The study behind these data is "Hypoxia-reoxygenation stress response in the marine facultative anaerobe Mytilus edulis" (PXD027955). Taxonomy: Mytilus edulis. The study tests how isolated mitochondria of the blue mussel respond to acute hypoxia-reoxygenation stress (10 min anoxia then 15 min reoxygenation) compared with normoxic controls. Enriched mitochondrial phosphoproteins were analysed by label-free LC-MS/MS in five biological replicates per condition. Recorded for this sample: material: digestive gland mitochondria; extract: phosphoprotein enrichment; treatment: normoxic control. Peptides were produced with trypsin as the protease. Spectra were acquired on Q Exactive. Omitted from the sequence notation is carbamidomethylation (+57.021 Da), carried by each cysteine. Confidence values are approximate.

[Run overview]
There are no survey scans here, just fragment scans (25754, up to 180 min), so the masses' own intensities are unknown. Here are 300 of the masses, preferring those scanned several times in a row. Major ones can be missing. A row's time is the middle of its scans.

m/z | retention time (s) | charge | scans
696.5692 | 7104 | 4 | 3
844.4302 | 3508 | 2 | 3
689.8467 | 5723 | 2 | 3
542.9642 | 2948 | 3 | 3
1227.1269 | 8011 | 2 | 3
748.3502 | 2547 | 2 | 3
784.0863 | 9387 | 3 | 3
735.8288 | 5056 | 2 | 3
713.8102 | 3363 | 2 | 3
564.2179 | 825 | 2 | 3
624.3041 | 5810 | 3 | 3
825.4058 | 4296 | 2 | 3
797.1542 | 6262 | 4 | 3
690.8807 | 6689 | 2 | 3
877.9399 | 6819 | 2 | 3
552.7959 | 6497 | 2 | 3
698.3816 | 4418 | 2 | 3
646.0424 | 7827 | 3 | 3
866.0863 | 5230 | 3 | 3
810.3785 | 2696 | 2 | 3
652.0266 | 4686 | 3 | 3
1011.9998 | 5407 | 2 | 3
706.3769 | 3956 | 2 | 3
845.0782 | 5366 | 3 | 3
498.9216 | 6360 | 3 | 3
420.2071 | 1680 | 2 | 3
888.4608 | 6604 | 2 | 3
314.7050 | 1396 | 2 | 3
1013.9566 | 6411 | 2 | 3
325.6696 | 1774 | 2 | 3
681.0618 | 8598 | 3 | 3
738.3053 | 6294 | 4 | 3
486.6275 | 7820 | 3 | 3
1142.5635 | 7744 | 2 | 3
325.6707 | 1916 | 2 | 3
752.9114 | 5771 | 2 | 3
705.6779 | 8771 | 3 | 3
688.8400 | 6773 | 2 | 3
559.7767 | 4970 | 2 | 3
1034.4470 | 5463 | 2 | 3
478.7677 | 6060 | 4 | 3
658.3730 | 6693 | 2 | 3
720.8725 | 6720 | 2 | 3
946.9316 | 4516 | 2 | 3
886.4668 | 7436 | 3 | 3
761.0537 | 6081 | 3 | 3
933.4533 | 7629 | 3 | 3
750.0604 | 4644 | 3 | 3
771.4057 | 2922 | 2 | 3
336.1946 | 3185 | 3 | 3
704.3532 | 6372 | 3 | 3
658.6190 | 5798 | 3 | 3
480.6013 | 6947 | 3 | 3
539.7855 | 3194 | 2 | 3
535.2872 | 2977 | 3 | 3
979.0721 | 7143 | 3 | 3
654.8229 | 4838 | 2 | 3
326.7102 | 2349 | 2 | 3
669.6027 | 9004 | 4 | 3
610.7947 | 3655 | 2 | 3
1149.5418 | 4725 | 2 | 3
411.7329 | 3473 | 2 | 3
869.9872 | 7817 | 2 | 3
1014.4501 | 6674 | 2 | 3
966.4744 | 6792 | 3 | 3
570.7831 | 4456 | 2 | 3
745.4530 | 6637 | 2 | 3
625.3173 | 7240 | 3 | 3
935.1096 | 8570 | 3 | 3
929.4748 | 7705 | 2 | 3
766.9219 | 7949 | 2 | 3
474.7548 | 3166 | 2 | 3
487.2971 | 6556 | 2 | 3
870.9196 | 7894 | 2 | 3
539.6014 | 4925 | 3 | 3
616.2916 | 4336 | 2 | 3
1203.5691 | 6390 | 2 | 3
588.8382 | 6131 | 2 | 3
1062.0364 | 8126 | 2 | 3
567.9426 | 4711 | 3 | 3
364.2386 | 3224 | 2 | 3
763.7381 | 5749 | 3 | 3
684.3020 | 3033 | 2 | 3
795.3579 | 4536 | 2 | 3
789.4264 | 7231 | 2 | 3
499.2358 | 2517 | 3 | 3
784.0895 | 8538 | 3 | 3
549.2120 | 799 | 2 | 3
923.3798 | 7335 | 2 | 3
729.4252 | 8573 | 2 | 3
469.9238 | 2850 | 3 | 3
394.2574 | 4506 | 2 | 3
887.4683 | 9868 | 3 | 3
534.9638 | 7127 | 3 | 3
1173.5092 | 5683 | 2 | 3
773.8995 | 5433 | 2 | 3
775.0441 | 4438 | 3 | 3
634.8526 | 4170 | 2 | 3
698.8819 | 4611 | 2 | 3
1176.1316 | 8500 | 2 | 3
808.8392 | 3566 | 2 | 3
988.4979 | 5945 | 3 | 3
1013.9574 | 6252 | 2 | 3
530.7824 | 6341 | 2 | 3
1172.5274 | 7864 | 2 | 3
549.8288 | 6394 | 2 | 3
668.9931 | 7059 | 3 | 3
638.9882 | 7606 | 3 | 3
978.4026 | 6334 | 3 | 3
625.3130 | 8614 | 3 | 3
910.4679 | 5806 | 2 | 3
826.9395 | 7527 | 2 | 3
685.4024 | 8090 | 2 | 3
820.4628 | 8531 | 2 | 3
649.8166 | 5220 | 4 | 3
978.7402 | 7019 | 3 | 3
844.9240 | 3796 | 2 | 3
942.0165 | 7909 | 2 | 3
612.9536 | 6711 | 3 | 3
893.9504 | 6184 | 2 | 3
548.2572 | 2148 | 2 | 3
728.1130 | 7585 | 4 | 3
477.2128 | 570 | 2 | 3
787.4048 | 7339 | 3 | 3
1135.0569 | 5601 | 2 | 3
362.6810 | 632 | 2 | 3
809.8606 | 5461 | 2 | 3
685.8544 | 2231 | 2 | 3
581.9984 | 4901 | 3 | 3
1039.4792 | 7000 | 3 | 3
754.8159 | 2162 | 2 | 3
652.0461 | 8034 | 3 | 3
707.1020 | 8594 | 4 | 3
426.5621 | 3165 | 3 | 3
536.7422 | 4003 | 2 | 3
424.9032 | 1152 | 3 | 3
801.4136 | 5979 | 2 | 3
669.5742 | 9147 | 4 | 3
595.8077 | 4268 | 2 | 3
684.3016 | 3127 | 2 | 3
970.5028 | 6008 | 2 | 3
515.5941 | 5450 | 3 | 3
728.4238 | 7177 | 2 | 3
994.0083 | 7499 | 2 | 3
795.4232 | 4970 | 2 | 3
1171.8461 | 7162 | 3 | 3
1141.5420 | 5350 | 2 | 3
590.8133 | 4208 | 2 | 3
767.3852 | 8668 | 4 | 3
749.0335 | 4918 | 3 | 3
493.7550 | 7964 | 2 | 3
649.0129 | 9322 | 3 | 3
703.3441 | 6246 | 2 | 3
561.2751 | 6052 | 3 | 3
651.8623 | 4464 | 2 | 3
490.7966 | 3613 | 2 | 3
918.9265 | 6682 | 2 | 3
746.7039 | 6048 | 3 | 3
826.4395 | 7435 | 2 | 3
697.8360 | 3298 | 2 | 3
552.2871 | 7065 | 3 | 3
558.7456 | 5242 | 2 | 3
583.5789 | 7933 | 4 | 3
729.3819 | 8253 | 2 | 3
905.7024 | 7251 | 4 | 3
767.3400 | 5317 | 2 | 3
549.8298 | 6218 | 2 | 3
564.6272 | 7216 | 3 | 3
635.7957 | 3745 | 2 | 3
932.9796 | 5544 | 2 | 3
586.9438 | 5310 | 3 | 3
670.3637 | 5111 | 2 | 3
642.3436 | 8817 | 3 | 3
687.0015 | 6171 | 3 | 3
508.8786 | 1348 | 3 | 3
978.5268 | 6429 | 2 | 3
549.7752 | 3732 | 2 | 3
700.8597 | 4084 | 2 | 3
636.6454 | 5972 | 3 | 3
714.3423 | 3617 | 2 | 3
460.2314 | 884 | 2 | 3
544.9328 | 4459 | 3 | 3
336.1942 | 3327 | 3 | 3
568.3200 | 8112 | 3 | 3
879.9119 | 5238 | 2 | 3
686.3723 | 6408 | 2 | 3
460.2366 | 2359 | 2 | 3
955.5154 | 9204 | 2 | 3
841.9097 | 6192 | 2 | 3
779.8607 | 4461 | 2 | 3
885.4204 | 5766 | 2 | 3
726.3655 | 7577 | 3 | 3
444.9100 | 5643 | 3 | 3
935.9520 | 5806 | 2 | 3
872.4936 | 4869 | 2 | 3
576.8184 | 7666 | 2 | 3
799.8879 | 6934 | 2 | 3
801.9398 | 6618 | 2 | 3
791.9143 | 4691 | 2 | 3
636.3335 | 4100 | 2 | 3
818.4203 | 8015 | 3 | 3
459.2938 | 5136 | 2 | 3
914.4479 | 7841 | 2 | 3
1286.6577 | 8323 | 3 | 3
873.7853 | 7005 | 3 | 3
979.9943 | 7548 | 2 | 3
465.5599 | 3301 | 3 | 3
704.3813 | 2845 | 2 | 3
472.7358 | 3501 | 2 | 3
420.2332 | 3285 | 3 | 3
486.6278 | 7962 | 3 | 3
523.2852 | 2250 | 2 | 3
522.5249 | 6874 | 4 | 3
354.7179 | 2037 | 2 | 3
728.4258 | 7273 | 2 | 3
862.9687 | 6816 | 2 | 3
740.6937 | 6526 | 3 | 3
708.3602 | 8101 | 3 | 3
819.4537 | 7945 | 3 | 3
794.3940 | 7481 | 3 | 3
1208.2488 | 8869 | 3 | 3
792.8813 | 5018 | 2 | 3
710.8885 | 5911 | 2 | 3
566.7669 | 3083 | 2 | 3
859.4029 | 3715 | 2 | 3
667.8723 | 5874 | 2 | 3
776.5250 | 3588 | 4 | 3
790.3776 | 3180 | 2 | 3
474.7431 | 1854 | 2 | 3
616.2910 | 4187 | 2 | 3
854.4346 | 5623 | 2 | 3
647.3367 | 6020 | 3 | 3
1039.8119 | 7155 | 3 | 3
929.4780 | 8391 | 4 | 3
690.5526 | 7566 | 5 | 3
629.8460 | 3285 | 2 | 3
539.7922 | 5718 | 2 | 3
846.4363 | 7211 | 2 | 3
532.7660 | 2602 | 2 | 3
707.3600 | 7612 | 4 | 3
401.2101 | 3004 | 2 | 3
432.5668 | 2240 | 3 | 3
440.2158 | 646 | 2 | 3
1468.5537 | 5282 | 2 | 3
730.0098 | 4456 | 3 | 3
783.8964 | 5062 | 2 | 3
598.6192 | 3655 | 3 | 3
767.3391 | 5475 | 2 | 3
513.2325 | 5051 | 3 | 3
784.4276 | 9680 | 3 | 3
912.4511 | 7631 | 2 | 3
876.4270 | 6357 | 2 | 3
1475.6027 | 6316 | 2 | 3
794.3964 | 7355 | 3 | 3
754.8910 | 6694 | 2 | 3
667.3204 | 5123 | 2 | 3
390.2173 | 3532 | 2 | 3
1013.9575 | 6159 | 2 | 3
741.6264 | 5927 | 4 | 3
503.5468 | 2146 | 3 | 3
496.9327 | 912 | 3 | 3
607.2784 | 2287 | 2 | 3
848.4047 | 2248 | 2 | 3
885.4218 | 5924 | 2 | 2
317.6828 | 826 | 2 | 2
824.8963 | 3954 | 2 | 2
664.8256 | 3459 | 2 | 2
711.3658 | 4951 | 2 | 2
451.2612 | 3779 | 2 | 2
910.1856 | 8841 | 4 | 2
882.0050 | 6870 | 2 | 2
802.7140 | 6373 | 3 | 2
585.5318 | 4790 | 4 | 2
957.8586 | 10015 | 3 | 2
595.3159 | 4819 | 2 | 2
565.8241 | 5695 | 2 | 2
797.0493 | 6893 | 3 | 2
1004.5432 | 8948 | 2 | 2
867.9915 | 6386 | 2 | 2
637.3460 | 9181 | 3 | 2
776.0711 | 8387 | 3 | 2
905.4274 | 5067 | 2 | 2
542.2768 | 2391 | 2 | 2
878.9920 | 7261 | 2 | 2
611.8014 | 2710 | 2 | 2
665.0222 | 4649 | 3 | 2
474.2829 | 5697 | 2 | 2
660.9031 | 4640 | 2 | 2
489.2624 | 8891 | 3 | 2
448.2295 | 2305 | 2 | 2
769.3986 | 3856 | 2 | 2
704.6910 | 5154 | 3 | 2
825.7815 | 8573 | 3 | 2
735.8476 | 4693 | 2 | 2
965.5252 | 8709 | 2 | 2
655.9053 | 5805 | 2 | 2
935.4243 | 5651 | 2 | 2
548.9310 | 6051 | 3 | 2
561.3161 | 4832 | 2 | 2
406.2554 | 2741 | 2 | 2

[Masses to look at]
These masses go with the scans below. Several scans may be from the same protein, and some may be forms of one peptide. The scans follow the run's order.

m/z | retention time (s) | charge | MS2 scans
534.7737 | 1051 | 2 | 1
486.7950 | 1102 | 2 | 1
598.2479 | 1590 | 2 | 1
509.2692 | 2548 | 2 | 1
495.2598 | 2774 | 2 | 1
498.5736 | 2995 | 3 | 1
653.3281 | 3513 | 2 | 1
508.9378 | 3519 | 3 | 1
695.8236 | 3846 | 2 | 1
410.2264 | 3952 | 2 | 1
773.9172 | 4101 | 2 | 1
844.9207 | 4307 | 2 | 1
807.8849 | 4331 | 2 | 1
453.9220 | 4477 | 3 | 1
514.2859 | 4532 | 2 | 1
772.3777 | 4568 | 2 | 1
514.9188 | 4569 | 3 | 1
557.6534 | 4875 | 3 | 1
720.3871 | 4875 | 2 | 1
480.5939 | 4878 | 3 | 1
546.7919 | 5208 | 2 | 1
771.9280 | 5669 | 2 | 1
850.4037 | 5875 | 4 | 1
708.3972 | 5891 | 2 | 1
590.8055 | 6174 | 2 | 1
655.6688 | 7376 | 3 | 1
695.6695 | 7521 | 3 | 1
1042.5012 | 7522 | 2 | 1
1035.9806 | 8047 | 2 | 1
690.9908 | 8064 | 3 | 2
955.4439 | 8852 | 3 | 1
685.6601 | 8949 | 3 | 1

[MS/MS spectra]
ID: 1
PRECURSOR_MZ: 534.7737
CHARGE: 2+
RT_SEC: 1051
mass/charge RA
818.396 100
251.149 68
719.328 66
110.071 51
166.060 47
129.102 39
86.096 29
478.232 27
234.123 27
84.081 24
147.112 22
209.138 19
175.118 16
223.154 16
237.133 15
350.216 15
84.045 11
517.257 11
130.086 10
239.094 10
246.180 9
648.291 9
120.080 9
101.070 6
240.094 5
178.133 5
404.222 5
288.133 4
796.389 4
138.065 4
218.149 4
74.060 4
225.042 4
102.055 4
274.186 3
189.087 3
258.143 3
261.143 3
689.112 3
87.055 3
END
Sequence: IHVADEQTR (confidence 0.99)
From: NBR1 (MEDL_39668, A0A8S3T7U4)
Peak labels: Imm-T 74.060, Imm-E-H2O 84.045, Imm-L/I 86.096, Imm-Q 101.070, Imm-E 102.055, Imm-H 110.071, y1 175.118, int HV-CO 209.138, a2 223.154, int HV 237.133, b2 251.149, b3 350.216, y3 404.222, y8^2 478.232, y5 648.291, y6 719.328, y7 818.396

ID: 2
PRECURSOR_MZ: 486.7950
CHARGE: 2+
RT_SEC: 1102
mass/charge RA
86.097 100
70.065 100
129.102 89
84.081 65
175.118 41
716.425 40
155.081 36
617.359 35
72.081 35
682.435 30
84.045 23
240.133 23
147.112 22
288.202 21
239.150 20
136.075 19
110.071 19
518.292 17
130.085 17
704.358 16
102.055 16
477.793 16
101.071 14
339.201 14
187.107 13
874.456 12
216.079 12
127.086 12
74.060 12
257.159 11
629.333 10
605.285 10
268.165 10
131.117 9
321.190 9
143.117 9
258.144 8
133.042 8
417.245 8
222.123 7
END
Sequence: QKVVTEIR (confidence 0.98)
From: Ras GTPase-activating-like protein IQGAP1,Ras GTPase-activating-like protein IQGAP3,Ras GTPase-activating-like protein IQGAP2 (MEDL_30399, A0A8S3S8P5)
Peak labels: Imm-V 72.081, Imm-T 74.060, Imm-E-H2O 84.045, Imm-K-NH3 84.081, Imm-L/I 86.097, a1 101.071, Imm-E 102.055, y1 175.118, b2-H2O 239.150, b2-NH3 240.133, b2 257.159, y2 288.202, b3-NH3 339.201, y3 417.245, p-H2O^2 477.793, y4 518.292, y5 617.359, y6 716.425

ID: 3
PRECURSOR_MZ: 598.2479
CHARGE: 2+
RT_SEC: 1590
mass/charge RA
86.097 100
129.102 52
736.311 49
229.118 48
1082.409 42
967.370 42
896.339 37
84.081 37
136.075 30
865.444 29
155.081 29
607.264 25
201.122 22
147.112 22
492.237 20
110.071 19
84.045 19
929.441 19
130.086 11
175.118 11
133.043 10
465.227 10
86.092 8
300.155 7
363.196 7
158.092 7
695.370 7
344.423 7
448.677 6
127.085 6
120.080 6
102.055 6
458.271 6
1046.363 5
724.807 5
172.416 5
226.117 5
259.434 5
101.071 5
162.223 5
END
Sequence: IDACEDESTR (confidence 0.99)
From: Oxysterol-binding protein (MEDL_12000, A0A8S3QKK4)
Peak labels: Imm-E-H2O 84.045, Imm-L/I 86.097, Imm-E 102.055, Imm-C(cam) 133.043, y1-NH3 158.092, y1 175.118, a2 201.122, b2 229.118, b3 300.155, y3 363.196, y7^2 448.677, y4 492.237, y5 607.264, y6 736.311, y7 896.339, y8 967.370, y9 1082.409

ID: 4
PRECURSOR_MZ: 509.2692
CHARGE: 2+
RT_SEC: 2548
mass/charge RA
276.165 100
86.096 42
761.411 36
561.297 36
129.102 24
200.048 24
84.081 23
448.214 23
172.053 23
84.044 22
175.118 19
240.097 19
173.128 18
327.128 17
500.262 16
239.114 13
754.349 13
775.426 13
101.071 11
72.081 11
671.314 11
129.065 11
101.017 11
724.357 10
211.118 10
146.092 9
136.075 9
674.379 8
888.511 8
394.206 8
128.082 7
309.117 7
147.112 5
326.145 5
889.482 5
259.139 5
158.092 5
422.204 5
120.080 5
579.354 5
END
Sequence: QQSILGDTR (confidence 0.99)
From: Ras GTPase-activating-like protein IQGAP1,Ras GTPase-activating-like protein IQGAP3,Ras GTPase-activating-like protein IQGAP2 (MEDL_30399, A0A8S3S8P5)
Peak labels: Imm-Q-NH3 84.044, Imm-L/I 86.096, a1 101.071, y1-NH3 158.092, y1 175.118, b2-H2O 239.114, b2-NH3 240.097, y2-NH3 259.139, y2 276.165, b3-H2O 326.145, b3-NH3 327.128, y4 448.214, p-H2O^2 500.262, y5 561.297, y6 674.379, b7-H2O 724.357, y7 761.411

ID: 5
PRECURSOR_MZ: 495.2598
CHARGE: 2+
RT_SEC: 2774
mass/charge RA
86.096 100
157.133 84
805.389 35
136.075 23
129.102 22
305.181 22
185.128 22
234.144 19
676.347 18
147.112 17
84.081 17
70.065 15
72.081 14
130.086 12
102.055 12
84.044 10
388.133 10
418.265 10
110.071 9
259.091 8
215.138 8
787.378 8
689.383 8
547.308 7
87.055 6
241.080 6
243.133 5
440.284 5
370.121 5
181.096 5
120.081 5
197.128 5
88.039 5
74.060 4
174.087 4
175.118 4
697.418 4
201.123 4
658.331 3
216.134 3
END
Sequence: ALEEEIASK (confidence 0.99)
From: Ras GTPase-activating-like protein IQGAP1,Ras GTPase-activating-like protein IQGAP3,Ras GTPase-activating-like protein IQGAP2 (MEDL_30399, A0A8S3S8P5)
Peak labels: Imm-E-H2O 84.044, Imm-K-NH3 84.081, Imm-L/I 86.096, Imm-E 102.055, y1-H2O 129.102, y1-NH3 130.086, y1 147.112, a2 157.133, b2 185.128, y4-NH3^2 201.123, int LE-CO 215.138, y2-H2O 216.134, y2 234.144, int EE-H2O 241.080, int LE 243.133, int EE 259.091, y3 305.181, int EEE-H2O 370.121, int EEE 388.133, y4 418.265, y5 547.308, y6-H2O 658.331, y6 676.347, y7-H2O 787.378, y7 805.389

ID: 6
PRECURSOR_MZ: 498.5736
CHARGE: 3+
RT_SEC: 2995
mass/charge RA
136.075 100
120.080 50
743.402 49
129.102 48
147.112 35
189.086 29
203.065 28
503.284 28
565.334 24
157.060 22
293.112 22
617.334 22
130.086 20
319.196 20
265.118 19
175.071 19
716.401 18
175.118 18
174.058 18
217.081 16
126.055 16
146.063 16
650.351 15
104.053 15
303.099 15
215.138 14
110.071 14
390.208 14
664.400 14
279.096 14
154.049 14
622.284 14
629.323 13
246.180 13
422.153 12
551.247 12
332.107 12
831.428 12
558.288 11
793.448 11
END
Sequence: SEYEEIPERDVK (confidence 0.75) or none of these (confidence 0.25)
From: NBR1 (MEDL_39668, A0A8S3T7U4), if the peptide is right
Peak labels: y1-H2O 129.102, y1-NH3 130.086, Imm-Y 136.075, y1 147.112, a2 189.086, b2 217.081, y2 246.180, int EYE 422.153, y5-NH3 629.323, y6 743.402
Likely interfering peptide: YDVNISQR (2+, m/z 497.75): y1 175.118, b2 279.096, y3 390.208, y5 617.334, y6 716.401, y7 831.428

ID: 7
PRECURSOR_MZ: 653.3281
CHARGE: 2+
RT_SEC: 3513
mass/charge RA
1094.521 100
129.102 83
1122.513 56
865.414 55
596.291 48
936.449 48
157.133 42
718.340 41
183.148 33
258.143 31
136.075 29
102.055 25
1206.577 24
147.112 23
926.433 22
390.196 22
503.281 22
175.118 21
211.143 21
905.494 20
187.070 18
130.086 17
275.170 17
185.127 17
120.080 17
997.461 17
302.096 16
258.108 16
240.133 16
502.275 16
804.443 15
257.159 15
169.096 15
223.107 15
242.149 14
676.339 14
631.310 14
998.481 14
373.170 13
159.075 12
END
Sequence: VN(+0.98)GETSTIIDQK (confidence 0.99)
From: Malectin-B,Malectin-A,Malectin (MEDL_4312, A0A8S3Q367)
Peak labels: Imm-E 102.055, y1-H2O 129.102, y1-NH3 130.086, y1 147.112, y2-H2O 257.159, y2-NH3 258.143, y2 275.170, y3-NH3 373.170, y3 390.196, y4 503.281, y7 804.443, y8 905.494, y11 1206.577

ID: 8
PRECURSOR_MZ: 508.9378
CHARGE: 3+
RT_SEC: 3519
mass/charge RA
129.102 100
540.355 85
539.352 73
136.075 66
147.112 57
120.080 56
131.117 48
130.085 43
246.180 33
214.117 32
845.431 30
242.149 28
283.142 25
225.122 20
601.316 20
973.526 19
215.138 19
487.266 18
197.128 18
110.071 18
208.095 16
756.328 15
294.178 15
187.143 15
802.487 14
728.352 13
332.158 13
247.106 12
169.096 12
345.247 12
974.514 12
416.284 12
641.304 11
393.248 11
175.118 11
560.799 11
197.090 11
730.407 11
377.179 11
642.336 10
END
Sequence: LQYFKDNEAAVVK (confidence 0.99)
From: Ras GTPase-activating-like protein IQGAP1,Ras GTPase-activating-like protein IQGAP3,Ras GTPase-activating-like protein IQGAP2 (MEDL_30399, A0A8S3S8P5)
Peak labels: Imm-F 120.080, y1-H2O 129.102, y1-NH3 130.085, Imm-Y 136.075, y1 147.112, b2-NH3 225.122, b2 242.149, y2 246.180, y3 345.247, y4 416.284, y9^2 487.266, y10^2 560.799, y11^2 642.336, y7 730.407, y8 845.431, y9 973.526

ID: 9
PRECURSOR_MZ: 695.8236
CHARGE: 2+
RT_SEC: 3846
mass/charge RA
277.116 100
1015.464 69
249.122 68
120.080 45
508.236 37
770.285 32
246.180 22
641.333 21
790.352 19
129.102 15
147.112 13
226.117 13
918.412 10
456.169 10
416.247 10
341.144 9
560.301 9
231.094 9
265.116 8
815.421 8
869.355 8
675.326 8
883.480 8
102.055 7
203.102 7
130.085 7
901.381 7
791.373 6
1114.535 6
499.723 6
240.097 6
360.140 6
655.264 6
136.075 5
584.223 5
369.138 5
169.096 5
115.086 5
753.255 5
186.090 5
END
Sequence: FEVPQDDQADVK (confidence 0.99)
From: Ras GTPase-activating-like protein IQGAP1,Ras GTPase-activating-like protein IQGAP3,Ras GTPase-activating-like protein IQGAP2 (MEDL_30399, A0A8S3S8P5)
Peak labels: Imm-E 102.055, Imm-F 120.080, y1-H2O 129.102, y1-NH3 130.085, y1 147.112, int PQ 226.117, y2 246.180, a2 249.122, b2 277.116, int PQD 341.144, int PQDD 456.169, y9-NH3^2 499.723, y9^2 508.236, y5 560.301, int PQDDQA 655.264, y6 675.326, y7 790.352, y8-NH3 901.381, y8 918.412, y9 1015.464, y10 1114.535

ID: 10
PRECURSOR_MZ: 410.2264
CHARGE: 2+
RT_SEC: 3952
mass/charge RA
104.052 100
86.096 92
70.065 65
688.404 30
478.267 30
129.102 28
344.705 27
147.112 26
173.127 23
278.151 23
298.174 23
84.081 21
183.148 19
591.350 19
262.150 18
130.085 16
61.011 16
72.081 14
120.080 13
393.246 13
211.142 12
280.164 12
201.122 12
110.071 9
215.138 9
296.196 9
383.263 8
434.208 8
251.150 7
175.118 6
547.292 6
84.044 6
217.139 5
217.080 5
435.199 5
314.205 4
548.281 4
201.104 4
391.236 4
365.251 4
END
Sequence: MPLSIMK (confidence 0.99)
From: Ras GTPase-activating-like protein IQGAP1,Ras GTPase-activating-like protein IQGAP3,Ras GTPase-activating-like protein IQGAP2 (MEDL_30399, A0A8S3S8P5)
Peak labels: Imm-P 70.065, Imm-K-NH3 84.081, Imm-L/I 86.096, Imm-M 104.052, y1-H2O 129.102, y1-NH3 130.085, y1 147.112, int LS-CO 173.127, int PL-CO 183.148, a2 201.104, int LS 201.122, int PL 211.142, y2 278.151, int PLS-H2O 280.164, int LSI-H2O 296.196, int PLS 298.174, int LSI 314.205, y6^2 344.705, y3 391.236, y4 478.267, y5 591.350, y6 688.404

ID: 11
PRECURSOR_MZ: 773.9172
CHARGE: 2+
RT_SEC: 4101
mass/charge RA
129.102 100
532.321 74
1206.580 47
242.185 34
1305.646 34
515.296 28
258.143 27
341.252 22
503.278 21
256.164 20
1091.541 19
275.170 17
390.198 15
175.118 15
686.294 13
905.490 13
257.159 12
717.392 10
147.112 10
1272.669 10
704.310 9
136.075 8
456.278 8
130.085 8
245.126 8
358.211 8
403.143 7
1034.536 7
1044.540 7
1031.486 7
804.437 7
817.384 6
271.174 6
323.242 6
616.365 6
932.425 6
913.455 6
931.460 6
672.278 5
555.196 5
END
Compared with scan 7, the neutral mass is about 241.18 Da heavier. The peaks in common include scan 7's y1, y2, y3, y4, y7, y8 and y11.
Sequence: LKVN(+0.98)GETSTIIDQK (confidence 0.99)
From: Malectin-B,Malectin-A,Malectin (MEDL_4312, A0A8S3Q367)
Peak labels: y1-H2O 129.102, y1-NH3 130.085, y1 147.112, b2 242.185, y2-H2O 257.159, y2-NH3 258.143, y2 275.170, b3-H2O 323.242, b3 341.252, y3 390.198, int N(+0.98)GET 403.143, b4 456.278, y4 503.278, y5 616.365, y7 804.437, y8 905.490, b9-H2O 913.455, b9 931.460, y9 1034.536, b10 1044.540, y10 1091.541, y11 1206.580, b12 1272.669, y12 1305.646

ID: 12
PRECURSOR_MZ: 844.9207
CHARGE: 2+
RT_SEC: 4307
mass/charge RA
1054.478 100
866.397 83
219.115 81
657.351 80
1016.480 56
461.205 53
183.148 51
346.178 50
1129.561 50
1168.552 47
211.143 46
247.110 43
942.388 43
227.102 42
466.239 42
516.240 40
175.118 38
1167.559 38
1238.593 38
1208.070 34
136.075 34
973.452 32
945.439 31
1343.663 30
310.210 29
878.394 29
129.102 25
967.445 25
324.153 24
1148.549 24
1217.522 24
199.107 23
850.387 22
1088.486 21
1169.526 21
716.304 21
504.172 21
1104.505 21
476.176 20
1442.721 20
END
Sequence: M(+15.99)VVDVIACQPAENVK (confidence 0.99)
From: Ras GTPase-activating-like protein IQGAP1,Ras GTPase-activating-like protein IQGAP3,Ras GTPase-activating-like protein IQGAP2 (MEDL_30399, A0A8S3S8P5)
Peak labels: y1-H2O 129.102, a2 219.115, b2 247.110, b3 346.178, b4 461.205, y6 657.351, y8 945.439, y9 1016.480, y10 1129.561, y12 1343.663, y13 1442.721

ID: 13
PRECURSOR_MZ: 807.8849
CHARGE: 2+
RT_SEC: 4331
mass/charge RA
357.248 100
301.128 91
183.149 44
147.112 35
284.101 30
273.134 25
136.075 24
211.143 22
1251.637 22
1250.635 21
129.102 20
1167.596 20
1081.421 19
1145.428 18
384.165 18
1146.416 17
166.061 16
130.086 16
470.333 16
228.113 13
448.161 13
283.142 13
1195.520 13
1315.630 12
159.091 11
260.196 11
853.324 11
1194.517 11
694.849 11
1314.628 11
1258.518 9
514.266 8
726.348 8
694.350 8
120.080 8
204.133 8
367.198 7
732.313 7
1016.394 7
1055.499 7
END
Sequence: YHM(+15.99)SNFGYEIPIK (confidence 0.99)
From: Malectin-B,Malectin-A,Malectin (MEDL_4312, A0A8S3Q367)
Peak labels: Imm-F 120.080, y1-H2O 129.102, y1-NH3 130.086, Imm-Y 136.075, y1 147.112, int IP-CO 183.149, int IP 211.143, y2 260.196, a2 273.134, b2 301.128, y3 357.248, b3-CH4SO 384.165, b3 448.161, y4 470.333, y12-CH4SO^2 694.350, y12-CH4SO^2 13C 694.849, y12^2 726.348, b7 853.324, b8 1016.394, b9 1145.428, y10 1167.596, b10-CH4SO 1194.517, b10-CH4SO 13C 1195.520, y11-CH4SO 1250.635, y11-CH4SO 13C 1251.637, b10 1258.518, y11 1314.628, y11 13C 1315.630

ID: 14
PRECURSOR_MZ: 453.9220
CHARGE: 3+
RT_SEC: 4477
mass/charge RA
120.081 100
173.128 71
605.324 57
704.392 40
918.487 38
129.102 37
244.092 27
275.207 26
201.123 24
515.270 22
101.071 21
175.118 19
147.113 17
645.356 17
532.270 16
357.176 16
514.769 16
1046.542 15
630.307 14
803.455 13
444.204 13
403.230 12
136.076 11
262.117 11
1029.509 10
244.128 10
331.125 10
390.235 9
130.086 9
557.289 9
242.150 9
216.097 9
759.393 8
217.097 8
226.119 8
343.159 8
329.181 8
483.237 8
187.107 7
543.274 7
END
Sequence: ISLQDVVSQDKK (confidence 0.99)
From: Ras GTPase-activating-like protein IQGAP1,Ras GTPase-activating-like protein IQGAP3,Ras GTPase-activating-like protein IQGAP2 (MEDL_30399, A0A8S3S8P5)
Peak labels: Imm-Q 101.071, y1-H2O 129.102, y1-NH3 130.086, y1 147.113, a2 173.128, y3-NH3^2 187.107, b2 201.123, int SQ 216.097, int LQ 242.150, int QD 244.092, int DK 244.128, y2 275.207, int SLQ 329.181, int SQD 331.125, int QDV 343.159, int LQD 357.176, y3 390.235, int SLQD 444.204, y9-H2O^2 514.769, b5 557.289, y5 605.324, y6 704.392, y7 803.455, y8 918.487, y9-NH3 1029.509, y9 1046.542

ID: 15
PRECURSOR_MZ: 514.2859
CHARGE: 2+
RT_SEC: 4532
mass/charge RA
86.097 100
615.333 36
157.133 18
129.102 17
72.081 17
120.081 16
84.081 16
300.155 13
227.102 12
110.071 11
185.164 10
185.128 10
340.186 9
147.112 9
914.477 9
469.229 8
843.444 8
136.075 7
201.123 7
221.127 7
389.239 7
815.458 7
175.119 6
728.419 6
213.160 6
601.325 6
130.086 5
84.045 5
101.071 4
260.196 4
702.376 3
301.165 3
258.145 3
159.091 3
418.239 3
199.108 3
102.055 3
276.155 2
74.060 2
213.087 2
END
Sequence: IADIPELEK (confidence 0.99)
From: CERS5_6 (MEDL_15948, A0A8S3QW06)
Peak labels: Imm-E-H2O 84.045, Imm-K-NH3 84.081, Imm-L/I 86.097, Imm-E 102.055, y1-H2O 129.102, y1-NH3 130.086, y1 147.112, a2 157.133, b2 185.128, int PE-CO 199.108, int PE 227.102, y2-H2O 258.145, y2 276.155, b3 300.155, int IPE 340.186, y3 389.239, int PELE 469.229, y5 615.333, y6 728.419, y7 843.444, y8 914.477

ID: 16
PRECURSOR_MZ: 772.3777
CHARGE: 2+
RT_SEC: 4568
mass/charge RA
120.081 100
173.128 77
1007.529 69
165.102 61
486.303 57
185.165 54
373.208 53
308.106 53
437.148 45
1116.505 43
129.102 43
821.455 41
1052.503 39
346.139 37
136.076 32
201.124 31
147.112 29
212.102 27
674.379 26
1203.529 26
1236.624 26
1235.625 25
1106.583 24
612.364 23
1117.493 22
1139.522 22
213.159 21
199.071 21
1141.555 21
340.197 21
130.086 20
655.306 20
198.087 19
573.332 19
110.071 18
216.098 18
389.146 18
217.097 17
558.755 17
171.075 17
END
Sequence: FCEVWFTSPNKK isolated at M+1 (confidence 0.99)
From: Malectin-B,Malectin-A,Malectin (MEDL_4312, A0A8S3Q367)
Peak labels: Imm-F 120.081, y1-H2O 129.102, y1-NH3 130.086, y1 147.112, b2 308.106, int PNK 340.197, int CEV 389.146, b3 437.148, y4 486.303, y5 573.332, y6 674.379, y7 821.455, y8 1007.529, y9 1106.583, y10 1235.625, y10 13C 1236.624

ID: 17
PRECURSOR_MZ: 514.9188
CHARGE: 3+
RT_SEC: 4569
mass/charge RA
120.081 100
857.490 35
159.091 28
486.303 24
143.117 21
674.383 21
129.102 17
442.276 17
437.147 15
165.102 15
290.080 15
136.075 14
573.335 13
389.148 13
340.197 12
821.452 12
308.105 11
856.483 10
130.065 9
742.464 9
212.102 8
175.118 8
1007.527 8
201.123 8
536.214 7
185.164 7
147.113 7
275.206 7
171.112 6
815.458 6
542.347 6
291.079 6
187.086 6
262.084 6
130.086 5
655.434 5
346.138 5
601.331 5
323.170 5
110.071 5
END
Sequence: FCEVWFTSPNKK (confidence 0.99)
From: Malectin-B,Malectin-A,Malectin (MEDL_4312, A0A8S3Q367)
Peak labels: Imm-F 120.081, y1-H2O 129.102, y1-NH3 130.086, y1 147.113, Imm-W 159.091, int PN 212.102, int CE-CO 262.084, y2 275.206, int CE 290.080, b2 308.105, int PNK 340.197, int CEV 389.148, b3 437.147, y4 486.303, b4 536.214, y5 573.335, y6 674.383, y7 821.452, y8 1007.527

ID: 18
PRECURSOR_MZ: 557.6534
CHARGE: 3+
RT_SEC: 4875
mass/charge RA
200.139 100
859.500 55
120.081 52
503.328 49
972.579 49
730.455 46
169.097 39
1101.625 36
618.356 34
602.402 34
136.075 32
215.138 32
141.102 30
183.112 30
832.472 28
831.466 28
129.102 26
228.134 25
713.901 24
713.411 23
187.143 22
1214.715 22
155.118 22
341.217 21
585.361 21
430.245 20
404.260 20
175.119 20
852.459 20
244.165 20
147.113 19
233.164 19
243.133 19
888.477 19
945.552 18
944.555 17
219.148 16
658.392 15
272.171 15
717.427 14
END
Sequence: NLQTLELEQVVTRK (confidence 0.99)
From: Ras GTPase-activating-like protein IQGAP1,Ras GTPase-activating-like protein IQGAP3,Ras GTPase-activating-like protein IQGAP2 (MEDL_30399, A0A8S3S8P5)
Peak labels: y1-H2O 129.102, y1 147.113, int TL-CO 187.143, a2 200.139, int TL 215.138, b2 228.134, int LE 243.133, y3 404.260, y7^2 430.245, y4 503.328, y5 602.402, y11^2 658.392, y12-H2O^2 713.411, y12-NH3^2 713.901, y6 730.455, y7 859.500, y8 972.579, y9 1101.625, y10 1214.715

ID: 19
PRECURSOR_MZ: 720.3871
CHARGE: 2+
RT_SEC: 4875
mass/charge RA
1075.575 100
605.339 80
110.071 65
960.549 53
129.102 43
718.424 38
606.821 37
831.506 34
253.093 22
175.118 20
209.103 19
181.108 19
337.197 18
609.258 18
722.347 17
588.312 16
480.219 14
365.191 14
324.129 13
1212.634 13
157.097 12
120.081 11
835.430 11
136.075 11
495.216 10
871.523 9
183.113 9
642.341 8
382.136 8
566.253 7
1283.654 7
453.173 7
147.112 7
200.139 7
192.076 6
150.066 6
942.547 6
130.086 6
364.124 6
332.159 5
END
Sequence: GVAHDEIIPFSVR (confidence 0.99)
From: Malectin-B,Malectin-A,Malectin (MEDL_4312, A0A8S3Q367)
Peak labels: Imm-H 110.071, Imm-F 120.081, a2 129.102, b2 157.097, y1 175.118, int AH-CO 181.108, a3 200.139, int AH 209.103, int HD 253.093, int AHD 324.129, int PFS 332.159, a4 337.197, int HDE-H2O 364.124, b4 365.191, int HDE 382.136, int AHDE 453.173, b5 480.219, int HDEI 495.216, y5-NH3 588.312, y5 605.339, y10^2 606.821, b6 609.258, y11^2 642.341, y6 718.424, b7 722.347, y7 831.506, b8 835.430, y8-H2O 942.547, y8 960.549, y9 1075.575, y10 1212.634

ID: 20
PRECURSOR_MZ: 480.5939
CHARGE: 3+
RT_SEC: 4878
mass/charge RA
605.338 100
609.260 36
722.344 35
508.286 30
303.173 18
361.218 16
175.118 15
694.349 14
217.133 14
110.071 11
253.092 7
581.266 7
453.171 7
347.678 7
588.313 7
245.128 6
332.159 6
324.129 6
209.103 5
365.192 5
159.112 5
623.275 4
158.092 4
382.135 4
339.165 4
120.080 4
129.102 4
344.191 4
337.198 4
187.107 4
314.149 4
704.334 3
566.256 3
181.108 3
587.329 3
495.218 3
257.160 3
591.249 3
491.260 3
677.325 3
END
The same neutral mass as scan 19, in a different charge state and at about the same time. Recurring here: scan 19's b4, b6, b7, y1 and y5.
Sequence: GVAHDEIIPFSVR (confidence 0.99)
From: Malectin-B,Malectin-A,Malectin (MEDL_4312, A0A8S3Q367)
Peak labels: Imm-H 110.071, Imm-F 120.080, a2 129.102, y1-NH3 158.092, int SV-CO 159.112, y1 175.118, int AH-CO 181.108, int SV 187.107, int AH 209.103, int PF-CO 217.133, int PF 245.128, int HD 253.092, y2-NH3 257.160, y5^2 303.173, int PFS-H2O 314.149, int AHD 324.129, int PFS 332.159, a4 337.198, y3-NH3 344.191, y3 361.218, b4 365.192, int HDE 382.135, int AHDE 453.171, y4-NH3 491.260, int HDEI 495.218, y4 508.286, a6 581.266, y5-H2O 587.329, y5-NH3 588.313, b6-H2O 591.249, y5 605.338, b6 609.260, a7 694.349, b7-H2O 704.334, b7 722.344

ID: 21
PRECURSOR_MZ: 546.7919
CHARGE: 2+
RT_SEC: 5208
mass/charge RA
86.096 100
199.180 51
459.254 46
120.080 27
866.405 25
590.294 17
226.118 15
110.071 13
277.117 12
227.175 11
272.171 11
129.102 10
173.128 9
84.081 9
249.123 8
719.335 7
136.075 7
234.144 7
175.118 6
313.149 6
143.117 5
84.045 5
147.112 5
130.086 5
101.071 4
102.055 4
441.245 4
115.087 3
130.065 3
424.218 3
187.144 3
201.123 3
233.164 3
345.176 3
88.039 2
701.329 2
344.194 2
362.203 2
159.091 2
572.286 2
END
Sequence: LIFEMPQSK (confidence 0.99)
From: Ras GTPase-activating-like protein IQGAP1,Ras GTPase-activating-like protein IQGAP3,Ras GTPase-activating-like protein IQGAP2 (MEDL_30399, A0A8S3S8P5)
Peak labels: Imm-E-H2O 84.045, Imm-K-NH3 84.081, Imm-L/I 86.096, Imm-Q 101.071, Imm-E 102.055, Imm-F 120.080, y1-H2O 129.102, y1-NH3 130.086, y1 147.112, a2 199.180, int PQ 226.118, b2 227.175, y2 234.144, int FE-CO 249.123, int FE 277.117, int PQS 313.149, y3-H2O 344.194, y3-NH3 345.176, y3 362.203, y4-H2O 441.245, y4 459.254, y5-H2O 572.286, y5 590.294, y6-H2O 701.329, y6 719.335, y7 866.405

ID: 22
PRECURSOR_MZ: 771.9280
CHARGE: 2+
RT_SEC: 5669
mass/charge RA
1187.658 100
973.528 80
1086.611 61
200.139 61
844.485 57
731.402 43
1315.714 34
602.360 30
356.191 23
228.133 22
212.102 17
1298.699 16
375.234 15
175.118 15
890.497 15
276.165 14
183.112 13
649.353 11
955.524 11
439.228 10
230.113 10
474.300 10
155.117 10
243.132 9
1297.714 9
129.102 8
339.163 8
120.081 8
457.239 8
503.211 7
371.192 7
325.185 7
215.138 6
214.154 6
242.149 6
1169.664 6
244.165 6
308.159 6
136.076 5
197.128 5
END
Compared with scan 18, the neutral mass is about 128.10 Da lighter. Shared peaks include that scan's b2. Shifted by that mass: that scan's y3 to 276.165 (y2 here), y4 to 375.234 (y3 here), y5 to 474.300 (y4 here), y6 to 602.360 (y5 here), y7 to 731.402 (y6 here).
Sequence: NLQTLELEQVVTR (confidence 0.99)
From: Ras GTPase-activating-like protein IQGAP1,Ras GTPase-activating-like protein IQGAP3,Ras GTPase-activating-like protein IQGAP2 (MEDL_30399, A0A8S3S8P5)
Peak labels: y1 175.118, int TL-H2O 197.128, a2 200.139, int QT-H2O 212.102, int LQ-CO 214.154, int TL 215.138, b2 228.133, int QT 230.113, int LQ 242.149, int LE 243.132, y2 276.165, b3-NH3 339.163, b3 356.191, int LEQ 371.192, y3 375.234, b4-H2O 439.228, b4 457.239, y4 474.300, y5 602.360, y11-H2O^2 649.353, y6 731.402, y7 844.485, y8-H2O 955.524, y8 973.528, y9 1086.611, y10 1187.658, y11-H2O 1297.714, y11-NH3 1298.699, y11 1315.714

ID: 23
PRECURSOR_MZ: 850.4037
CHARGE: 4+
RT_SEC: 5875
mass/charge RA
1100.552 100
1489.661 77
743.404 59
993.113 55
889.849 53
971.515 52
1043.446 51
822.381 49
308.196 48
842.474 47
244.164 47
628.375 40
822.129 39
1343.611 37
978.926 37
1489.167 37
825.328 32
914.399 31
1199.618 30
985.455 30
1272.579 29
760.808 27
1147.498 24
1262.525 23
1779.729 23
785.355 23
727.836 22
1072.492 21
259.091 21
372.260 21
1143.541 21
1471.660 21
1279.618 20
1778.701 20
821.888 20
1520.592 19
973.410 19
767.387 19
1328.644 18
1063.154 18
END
Sequence: LPPLPGTETQRDFDDEEEEVEEVDQQKPK isolated at M+1 (confidence 0.90)
From: Malectin-B,Malectin-A,Malectin (MEDL_4312, A0A8S3Q367)
Peak labels: y2 244.164, int EE 259.091, b3 308.196, y3 372.260, y5 628.375, y6 743.404, y13-NH3^2 785.355, y7 842.474, y8 971.515, y16^2 973.410, y25^3 993.113, y27^3 1063.154, y9 1100.552, y10 1199.618, y11 1328.644, y25^2 1489.167, y25^2 13C 1489.661

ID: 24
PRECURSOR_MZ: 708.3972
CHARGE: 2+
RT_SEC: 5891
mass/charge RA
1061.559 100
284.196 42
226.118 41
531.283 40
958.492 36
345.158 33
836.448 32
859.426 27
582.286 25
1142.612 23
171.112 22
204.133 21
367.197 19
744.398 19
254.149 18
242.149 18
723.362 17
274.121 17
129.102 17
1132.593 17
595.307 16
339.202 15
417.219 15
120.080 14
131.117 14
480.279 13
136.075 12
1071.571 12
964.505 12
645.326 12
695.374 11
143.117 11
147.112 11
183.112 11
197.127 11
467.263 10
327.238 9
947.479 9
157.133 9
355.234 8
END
Sequence: LGIAPQIQDLYGK (confidence 0.99)
From: Ras GTPase-activating-like protein IQGAP1,Ras GTPase-activating-like protein IQGAP3,Ras GTPase-activating-like protein IQGAP2 (MEDL_30399, A0A8S3S8P5)
Peak labels: y1-H2O 129.102, Imm-Y 136.075, a2 143.117, y1 147.112, b2 171.112, y2 204.133, int PQ 226.118, int QI 242.149, b3 284.196, a4 327.238, int PQI 339.202, b4 355.234, y3 367.197, int PQIQ 467.263, y4 480.279, y9^2 531.283, int PQIQD 582.286, y5 595.307, int PQIQDL 695.374, y6 723.362, y7 836.448, y8-NH3 947.479, y8 964.505, y9 1061.559, y10 1132.593

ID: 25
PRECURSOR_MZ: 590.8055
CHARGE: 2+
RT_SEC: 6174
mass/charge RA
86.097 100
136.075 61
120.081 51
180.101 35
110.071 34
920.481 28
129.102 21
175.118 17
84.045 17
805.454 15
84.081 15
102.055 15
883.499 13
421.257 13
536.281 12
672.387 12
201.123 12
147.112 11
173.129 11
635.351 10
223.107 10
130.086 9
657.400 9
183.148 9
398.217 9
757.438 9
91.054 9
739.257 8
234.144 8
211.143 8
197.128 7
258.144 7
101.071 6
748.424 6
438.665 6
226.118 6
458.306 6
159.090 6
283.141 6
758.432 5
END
Sequence: LM(+15.99)DGLVDVFR (confidence 0.99)
From: ALS2 (MEDL_54296, A0A8S3UIG8)
Peak labels: Imm-L/I 86.097, Imm-F 120.081, y1 175.118, b2-CH4SO 197.128, y3 421.257, y4 536.281, y5 635.351, y7 805.454, y8 920.481

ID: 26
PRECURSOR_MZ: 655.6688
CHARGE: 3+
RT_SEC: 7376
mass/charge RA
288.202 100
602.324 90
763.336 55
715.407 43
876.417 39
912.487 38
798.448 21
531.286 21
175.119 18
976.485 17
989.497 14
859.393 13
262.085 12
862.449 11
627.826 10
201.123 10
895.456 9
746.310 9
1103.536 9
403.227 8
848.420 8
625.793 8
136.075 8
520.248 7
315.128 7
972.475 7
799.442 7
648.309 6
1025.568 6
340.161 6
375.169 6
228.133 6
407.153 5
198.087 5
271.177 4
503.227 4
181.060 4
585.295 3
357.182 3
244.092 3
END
Sequence: KNNYQDIINM(+15.99)IAQDIR (confidence 0.99)
From: Ras GTPase-activating-like protein IQGAP1,Ras GTPase-activating-like protein IQGAP3,Ras GTPase-activating-like protein IQGAP2 (MEDL_30399, A0A8S3S8P5)
Peak labels: Imm-Y 136.075, y1 175.119, int IN 228.133, int QD 244.092, int NM(+15.99) 262.085, y2-NH3 271.177, y2 288.202, int AQD 315.128, b3-NH3 340.161, b3 357.182, int INM(+15.99) 375.169, y3 403.227, int YQD 407.153, b4-NH3 503.227, b4 520.248, y4 531.286, y5-NH3 585.295, y5 602.324, b10^2 625.793, b5 648.309, y6 715.407, b6-NH3 746.310, b6 763.336, y7-CH4SO 798.448, a7 848.420, b7-NH3 859.393, y7 862.449, b7 876.417, y8-CH4SO 912.487, b8-NH3 972.475, y8 976.485, b8 989.497, y9-CH4SO 1025.568, b9 1103.536

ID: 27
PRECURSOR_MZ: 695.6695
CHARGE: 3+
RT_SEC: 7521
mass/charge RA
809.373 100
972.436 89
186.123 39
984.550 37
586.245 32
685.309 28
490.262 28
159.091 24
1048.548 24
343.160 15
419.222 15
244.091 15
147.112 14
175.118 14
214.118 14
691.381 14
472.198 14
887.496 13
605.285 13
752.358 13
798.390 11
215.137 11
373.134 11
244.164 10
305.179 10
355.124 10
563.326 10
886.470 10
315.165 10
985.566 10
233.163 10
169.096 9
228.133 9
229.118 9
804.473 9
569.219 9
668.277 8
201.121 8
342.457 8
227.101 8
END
Sequence: NVENEVINSLYGFDANSAK isolated at M+1 (confidence 0.95)
From: NAD(P)(+)--arginine ADP-ribosyltransferase (MEDL_64900, A0A8S3V5N5)
Peak labels: y1 147.112, a2 186.123, y2-NH3 201.121, b2 214.118, int IN 228.133, int VE 229.118, int EN 244.091, y3 305.179, a3 315.165, b3 343.160, int ENE-H2O 355.124, int ENE 373.134, y4 419.222, int VENE 472.198, y5 490.262, b5-NH3 569.219, b5 586.245, y6 605.285, b6-NH3 668.277, b6 685.309, y7 752.358, b7 798.390, y8 809.373, y9 972.436

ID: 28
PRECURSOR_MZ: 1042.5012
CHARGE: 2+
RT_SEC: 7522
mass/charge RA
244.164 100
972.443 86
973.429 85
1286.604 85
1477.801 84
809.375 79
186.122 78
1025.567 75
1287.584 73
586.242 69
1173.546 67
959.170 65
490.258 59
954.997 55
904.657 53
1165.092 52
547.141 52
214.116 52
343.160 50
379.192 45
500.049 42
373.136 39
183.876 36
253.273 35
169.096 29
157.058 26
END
Sequence: NVENEVINSLYGFDANSAK (confidence 0.90)
From: NAD(P)(+)--arginine ADP-ribosyltransferase (MEDL_64900, A0A8S3V5N5)
Peak labels: a2 186.122, b2 214.116, b3 343.160, int ENE 373.136, y5 490.258, b5 586.242, y8 809.375, y9 972.443, y12 1286.604

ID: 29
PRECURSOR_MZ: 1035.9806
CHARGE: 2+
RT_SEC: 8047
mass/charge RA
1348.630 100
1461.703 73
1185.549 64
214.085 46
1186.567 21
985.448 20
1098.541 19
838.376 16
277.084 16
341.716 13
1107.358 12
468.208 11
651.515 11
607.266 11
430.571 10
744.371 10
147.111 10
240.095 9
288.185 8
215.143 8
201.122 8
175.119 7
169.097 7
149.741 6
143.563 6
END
Sequence: FM(+15.99)ESVIYSLFNYGSNQR (confidence 0.90)
From: Ras GTPase-activating-like protein IQGAP1,Ras GTPase-activating-like protein IQGAP3,Ras GTPase-activating-like protein IQGAP2 (MEDL_30399, A0A8S3S8P5)
Peak labels: y1 175.119, int SL 201.122, int M(+15.99)E 277.084, y7 838.376, y8 985.448, y9 1098.541, y10 1185.549, y11 1348.630, y12 1461.703

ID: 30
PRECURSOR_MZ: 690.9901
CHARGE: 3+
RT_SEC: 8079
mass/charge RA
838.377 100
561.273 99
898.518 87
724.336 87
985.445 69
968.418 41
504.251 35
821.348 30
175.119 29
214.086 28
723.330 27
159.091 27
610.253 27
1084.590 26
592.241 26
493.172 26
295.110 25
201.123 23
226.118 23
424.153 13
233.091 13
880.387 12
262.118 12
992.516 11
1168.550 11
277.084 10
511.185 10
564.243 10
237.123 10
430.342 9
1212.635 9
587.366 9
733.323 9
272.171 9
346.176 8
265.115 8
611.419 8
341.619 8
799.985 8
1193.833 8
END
Same neutral mass as scan 29, in a different charge state. Recurring here: that scan's y1, y7 and y8.
Sequence: FM(+15.99)ESVIYSLFNYGSNQR (confidence 0.99)
From: Ras GTPase-activating-like protein IQGAP1,Ras GTPase-activating-like protein IQGAP3,Ras GTPase-activating-like protein IQGAP2 (MEDL_30399, A0A8S3S8P5)
Peak labels: y1 175.119, int SL 201.123, int FN 262.118, int M(+15.99)E 277.084, b2 295.110, b3 424.153, b4-H2O 493.172, y4 504.251, b4 511.185, y5 561.273, b5-H2O 592.241, b5 610.253, b6 723.330, y6 724.336, y7-NH3 821.348, y7 838.377, y8-NH3 968.418, y8 985.445

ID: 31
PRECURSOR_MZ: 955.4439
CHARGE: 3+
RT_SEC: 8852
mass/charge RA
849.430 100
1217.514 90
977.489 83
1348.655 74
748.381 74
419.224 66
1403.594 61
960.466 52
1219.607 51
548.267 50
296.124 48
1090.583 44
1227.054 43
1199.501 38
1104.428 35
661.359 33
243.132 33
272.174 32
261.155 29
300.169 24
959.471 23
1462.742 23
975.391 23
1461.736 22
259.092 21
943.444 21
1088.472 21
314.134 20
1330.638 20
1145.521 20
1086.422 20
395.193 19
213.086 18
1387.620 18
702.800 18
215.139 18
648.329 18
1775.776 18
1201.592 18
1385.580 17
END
Sequence: EKETGDEDAELWIEEIQTSIESANK (confidence 0.99)
From: Ras GTPase-activating-like protein IQGAP1,Ras GTPase-activating-like protein IQGAP3,Ras GTPase-activating-like protein IQGAP2 (MEDL_30399, A0A8S3S8P5)
Peak labels: int EL-CO 215.139, int EL 243.132, int EE 259.092, y2 261.155, int LW-CO 272.174, int LW 300.169, y4 419.224, y5 548.267, y7 748.381, y8 849.430, y9-H2O 959.471, y9-NH3 960.466, b9 975.391, y9 977.489, b10-H2O 1086.422, b10 1104.428, b11-H2O 1199.501, b11 1217.514, y11 1219.607, y12-H2O 1330.638, y12 1348.655, b12-H2O 1385.580, b12 1403.594, y13 1461.736, y13 13C 1462.742

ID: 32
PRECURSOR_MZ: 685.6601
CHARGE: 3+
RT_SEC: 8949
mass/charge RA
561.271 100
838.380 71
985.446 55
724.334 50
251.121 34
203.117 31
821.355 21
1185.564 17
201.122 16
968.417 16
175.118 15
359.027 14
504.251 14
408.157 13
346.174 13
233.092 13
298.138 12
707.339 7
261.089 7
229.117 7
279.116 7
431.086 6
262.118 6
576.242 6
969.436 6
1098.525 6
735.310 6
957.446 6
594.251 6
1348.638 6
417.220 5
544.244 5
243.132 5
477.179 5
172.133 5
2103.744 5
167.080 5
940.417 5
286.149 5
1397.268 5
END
Relative to scan 29, this peptide measures about 15.99 Da lighter. The peaks in common include that scan's y1, y7, y8, y9, y10 and y11.
Sequence: FMESVIYSLFNYGSNQR (confidence 0.99)
From: Ras GTPase-activating-like protein IQGAP1,Ras GTPase-activating-like protein IQGAP3,Ras GTPase-activating-like protein IQGAP2 (MEDL_30399, A0A8S3S8P5)
Peak labels: y1 175.118, int SL 201.122, a2 251.121, int ME 261.089, int FN 262.118, b2 279.116, y2-NH3 286.149, b3 408.157, y3 417.220, b4-H2O 477.179, y4 504.251, y5-NH3 544.244, y5 561.271, b5-H2O 576.242, b5 594.251, b6 707.339, y6 724.334, y7-NH3 821.355, y7 838.380, b8 957.446, y8-NH3 968.417, y8 985.446, y9 1098.525, y10 1185.564, y11 1348.638

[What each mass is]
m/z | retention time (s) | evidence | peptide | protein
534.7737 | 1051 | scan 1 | IHVADEQTR | NBR1 (A0A8S3T7U4)
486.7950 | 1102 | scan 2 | QKVVTEIR | Ras GTPase-activating-like protein IQGAP1,Ras GTPase-activating-like protein IQGAP3,Ras GTPase-activating-like protein IQGAP2 (A0A8S3S8P5)
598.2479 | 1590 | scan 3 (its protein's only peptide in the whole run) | IDACEDESTR | Oxysterol-binding protein (A0A8S3QKK4) (rests on one peptide)
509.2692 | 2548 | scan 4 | QQSILGDTR | Ras GTPase-activating-like protein IQGAP1,Ras GTPase-activating-like protein IQGAP3,Ras GTPase-activating-like protein IQGAP2 (A0A8S3S8P5)
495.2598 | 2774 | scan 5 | ALEEEIASK | Ras GTPase-activating-like protein IQGAP1,Ras GTPase-activating-like protein IQGAP3,Ras GTPase-activating-like protein IQGAP2 (A0A8S3S8P5)
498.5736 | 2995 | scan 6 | SEYEEIPERDVK (uncertain) | NBR1 (A0A8S3T7U4), if the peptide is right
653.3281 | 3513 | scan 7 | VN(+0.98)GETSTIIDQK | Malectin-B,Malectin-A,Malectin (A0A8S3Q367)
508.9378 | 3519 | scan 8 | LQYFKDNEAAVVK | Ras GTPase-activating-like protein IQGAP1,Ras GTPase-activating-like protein IQGAP3,Ras GTPase-activating-like protein IQGAP2 (A0A8S3S8P5)
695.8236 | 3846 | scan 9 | FEVPQDDQADVK | Ras GTPase-activating-like protein IQGAP1,Ras GTPase-activating-like protein IQGAP3,Ras GTPase-activating-like protein IQGAP2 (A0A8S3S8P5)
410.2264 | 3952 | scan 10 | MPLSIMK | Ras GTPase-activating-like protein IQGAP1,Ras GTPase-activating-like protein IQGAP3,Ras GTPase-activating-like protein IQGAP2 (A0A8S3S8P5)
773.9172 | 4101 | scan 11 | LKVN(+0.98)GETSTIIDQK | Malectin-B,Malectin-A,Malectin (A0A8S3Q367)
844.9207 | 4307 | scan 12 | M(+15.99)VVDVIACQPAENVK | Ras GTPase-activating-like protein IQGAP1,Ras GTPase-activating-like protein IQGAP3,Ras GTPase-activating-like protein IQGAP2 (A0A8S3S8P5)
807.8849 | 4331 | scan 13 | YHM(+15.99)SNFGYEIPIK | Malectin-B,Malectin-A,Malectin (A0A8S3Q367)
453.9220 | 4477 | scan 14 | ISLQDVVSQDKK | Ras GTPase-activating-like protein IQGAP1,Ras GTPase-activating-like protein IQGAP3,Ras GTPase-activating-like protein IQGAP2 (A0A8S3S8P5)
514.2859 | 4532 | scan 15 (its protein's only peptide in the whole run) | IADIPELEK | CERS5_6 (A0A8S3QW06) (rests on one peptide)
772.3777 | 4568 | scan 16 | FCEVWFTSPNKK isolated at M+1 | Malectin-B,Malectin-A,Malectin (A0A8S3Q367)
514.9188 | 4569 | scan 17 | FCEVWFTSPNKK | Malectin-B,Malectin-A,Malectin (A0A8S3Q367)
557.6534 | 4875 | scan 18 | NLQTLELEQVVTRK | Ras GTPase-activating-like protein IQGAP1,Ras GTPase-activating-like protein IQGAP3,Ras GTPase-activating-like protein IQGAP2 (A0A8S3S8P5)
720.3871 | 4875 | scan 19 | GVAHDEIIPFSVR | Malectin-B,Malectin-A,Malectin (A0A8S3Q367)
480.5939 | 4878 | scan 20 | GVAHDEIIPFSVR | Malectin-B,Malectin-A,Malectin (A0A8S3Q367)
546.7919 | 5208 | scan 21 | LIFEMPQSK | Ras GTPase-activating-like protein IQGAP1,Ras GTPase-activating-like protein IQGAP3,Ras GTPase-activating-like protein IQGAP2 (A0A8S3S8P5)
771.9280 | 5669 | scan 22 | NLQTLELEQVVTR | Ras GTPase-activating-like protein IQGAP1,Ras GTPase-activating-like protein IQGAP3,Ras GTPase-activating-like protein IQGAP2 (A0A8S3S8P5)
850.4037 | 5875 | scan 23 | LPPLPGTETQRDFDDEEEEVEEVDQQKPK isolated at M+1 | Malectin-B,Malectin-A,Malectin (A0A8S3Q367)
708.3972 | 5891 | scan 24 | LGIAPQIQDLYGK | Ras GTPase-activating-like protein IQGAP1,Ras GTPase-activating-like protein IQGAP3,Ras GTPase-activating-like protein IQGAP2 (A0A8S3S8P5)
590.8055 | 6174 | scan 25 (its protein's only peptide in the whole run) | LM(+15.99)DGLVDVFR | ALS2 (A0A8S3UIG8) (rests on one peptide)
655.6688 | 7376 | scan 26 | KNNYQDIINM(+15.99)IAQDIR | Ras GTPase-activating-like protein IQGAP1,Ras GTPase-activating-like protein IQGAP3,Ras GTPase-activating-like protein IQGAP2 (A0A8S3S8P5)
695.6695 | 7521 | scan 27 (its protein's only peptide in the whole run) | NVENEVINSLYGFDANSAK isolated at M+1 | NAD(P)(+)--arginine ADP-ribosyltransferase (A0A8S3V5N5) (rests on one peptide)
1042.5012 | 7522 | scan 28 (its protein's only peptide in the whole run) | NVENEVINSLYGFDANSAK | NAD(P)(+)--arginine ADP-ribosyltransferase (A0A8S3V5N5) (rests on one peptide)
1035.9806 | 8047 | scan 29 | FM(+15.99)ESVIYSLFNYGSNQR | Ras GTPase-activating-like protein IQGAP1,Ras GTPase-activating-like protein IQGAP3,Ras GTPase-activating-like protein IQGAP2 (A0A8S3S8P5)
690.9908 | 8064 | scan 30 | FM(+15.99)ESVIYSLFNYGSNQR | Ras GTPase-activating-like protein IQGAP1,Ras GTPase-activating-like protein IQGAP3,Ras GTPase-activating-like protein IQGAP2 (A0A8S3S8P5)
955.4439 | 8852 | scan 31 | EKETGDEDAELWIEEIQTSIESANK | Ras GTPase-activating-like protein IQGAP1,Ras GTPase-activating-like protein IQGAP3,Ras GTPase-activating-like protein IQGAP2 (A0A8S3S8P5)
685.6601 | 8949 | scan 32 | FMESVIYSLFNYGSNQR | Ras GTPase-activating-like protein IQGAP1,Ras GTPase-activating-like protein IQGAP3,Ras GTPase-activating-like protein IQGAP2 (A0A8S3S8P5)

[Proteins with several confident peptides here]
- Scans 2, 4, 5, 8, 9, 10, 12, 14, 18, 21, 22, 24, 26, 29, 30, 31 and 32: 15 peptides of Ras GTPase-activating-like protein IQGAP1,Ras GTPase-activating-like protein IQGAP3,Ras GTPase-activating-like protein IQGAP2 (MEDL_30399, A0A8S3S8P5). These scans cover residues 18-30, 400-424, 620-632, 685-692, 716-727, 772-780, 784-800, 812-820, 1138-1149, 1158-1172, 1212-1227 and 1233-1261 of its 1441 residues.
- Scans 7, 11, 13, 16, 17, 19, 20 and 23: 6 peptides of Malectin-B,Malectin-A,Malectin (MEDL_4312, A0A8S3Q367). These scans cover residues 99-111, 122-133, 158-170, 174-187 and 218-246 of its 288 residues.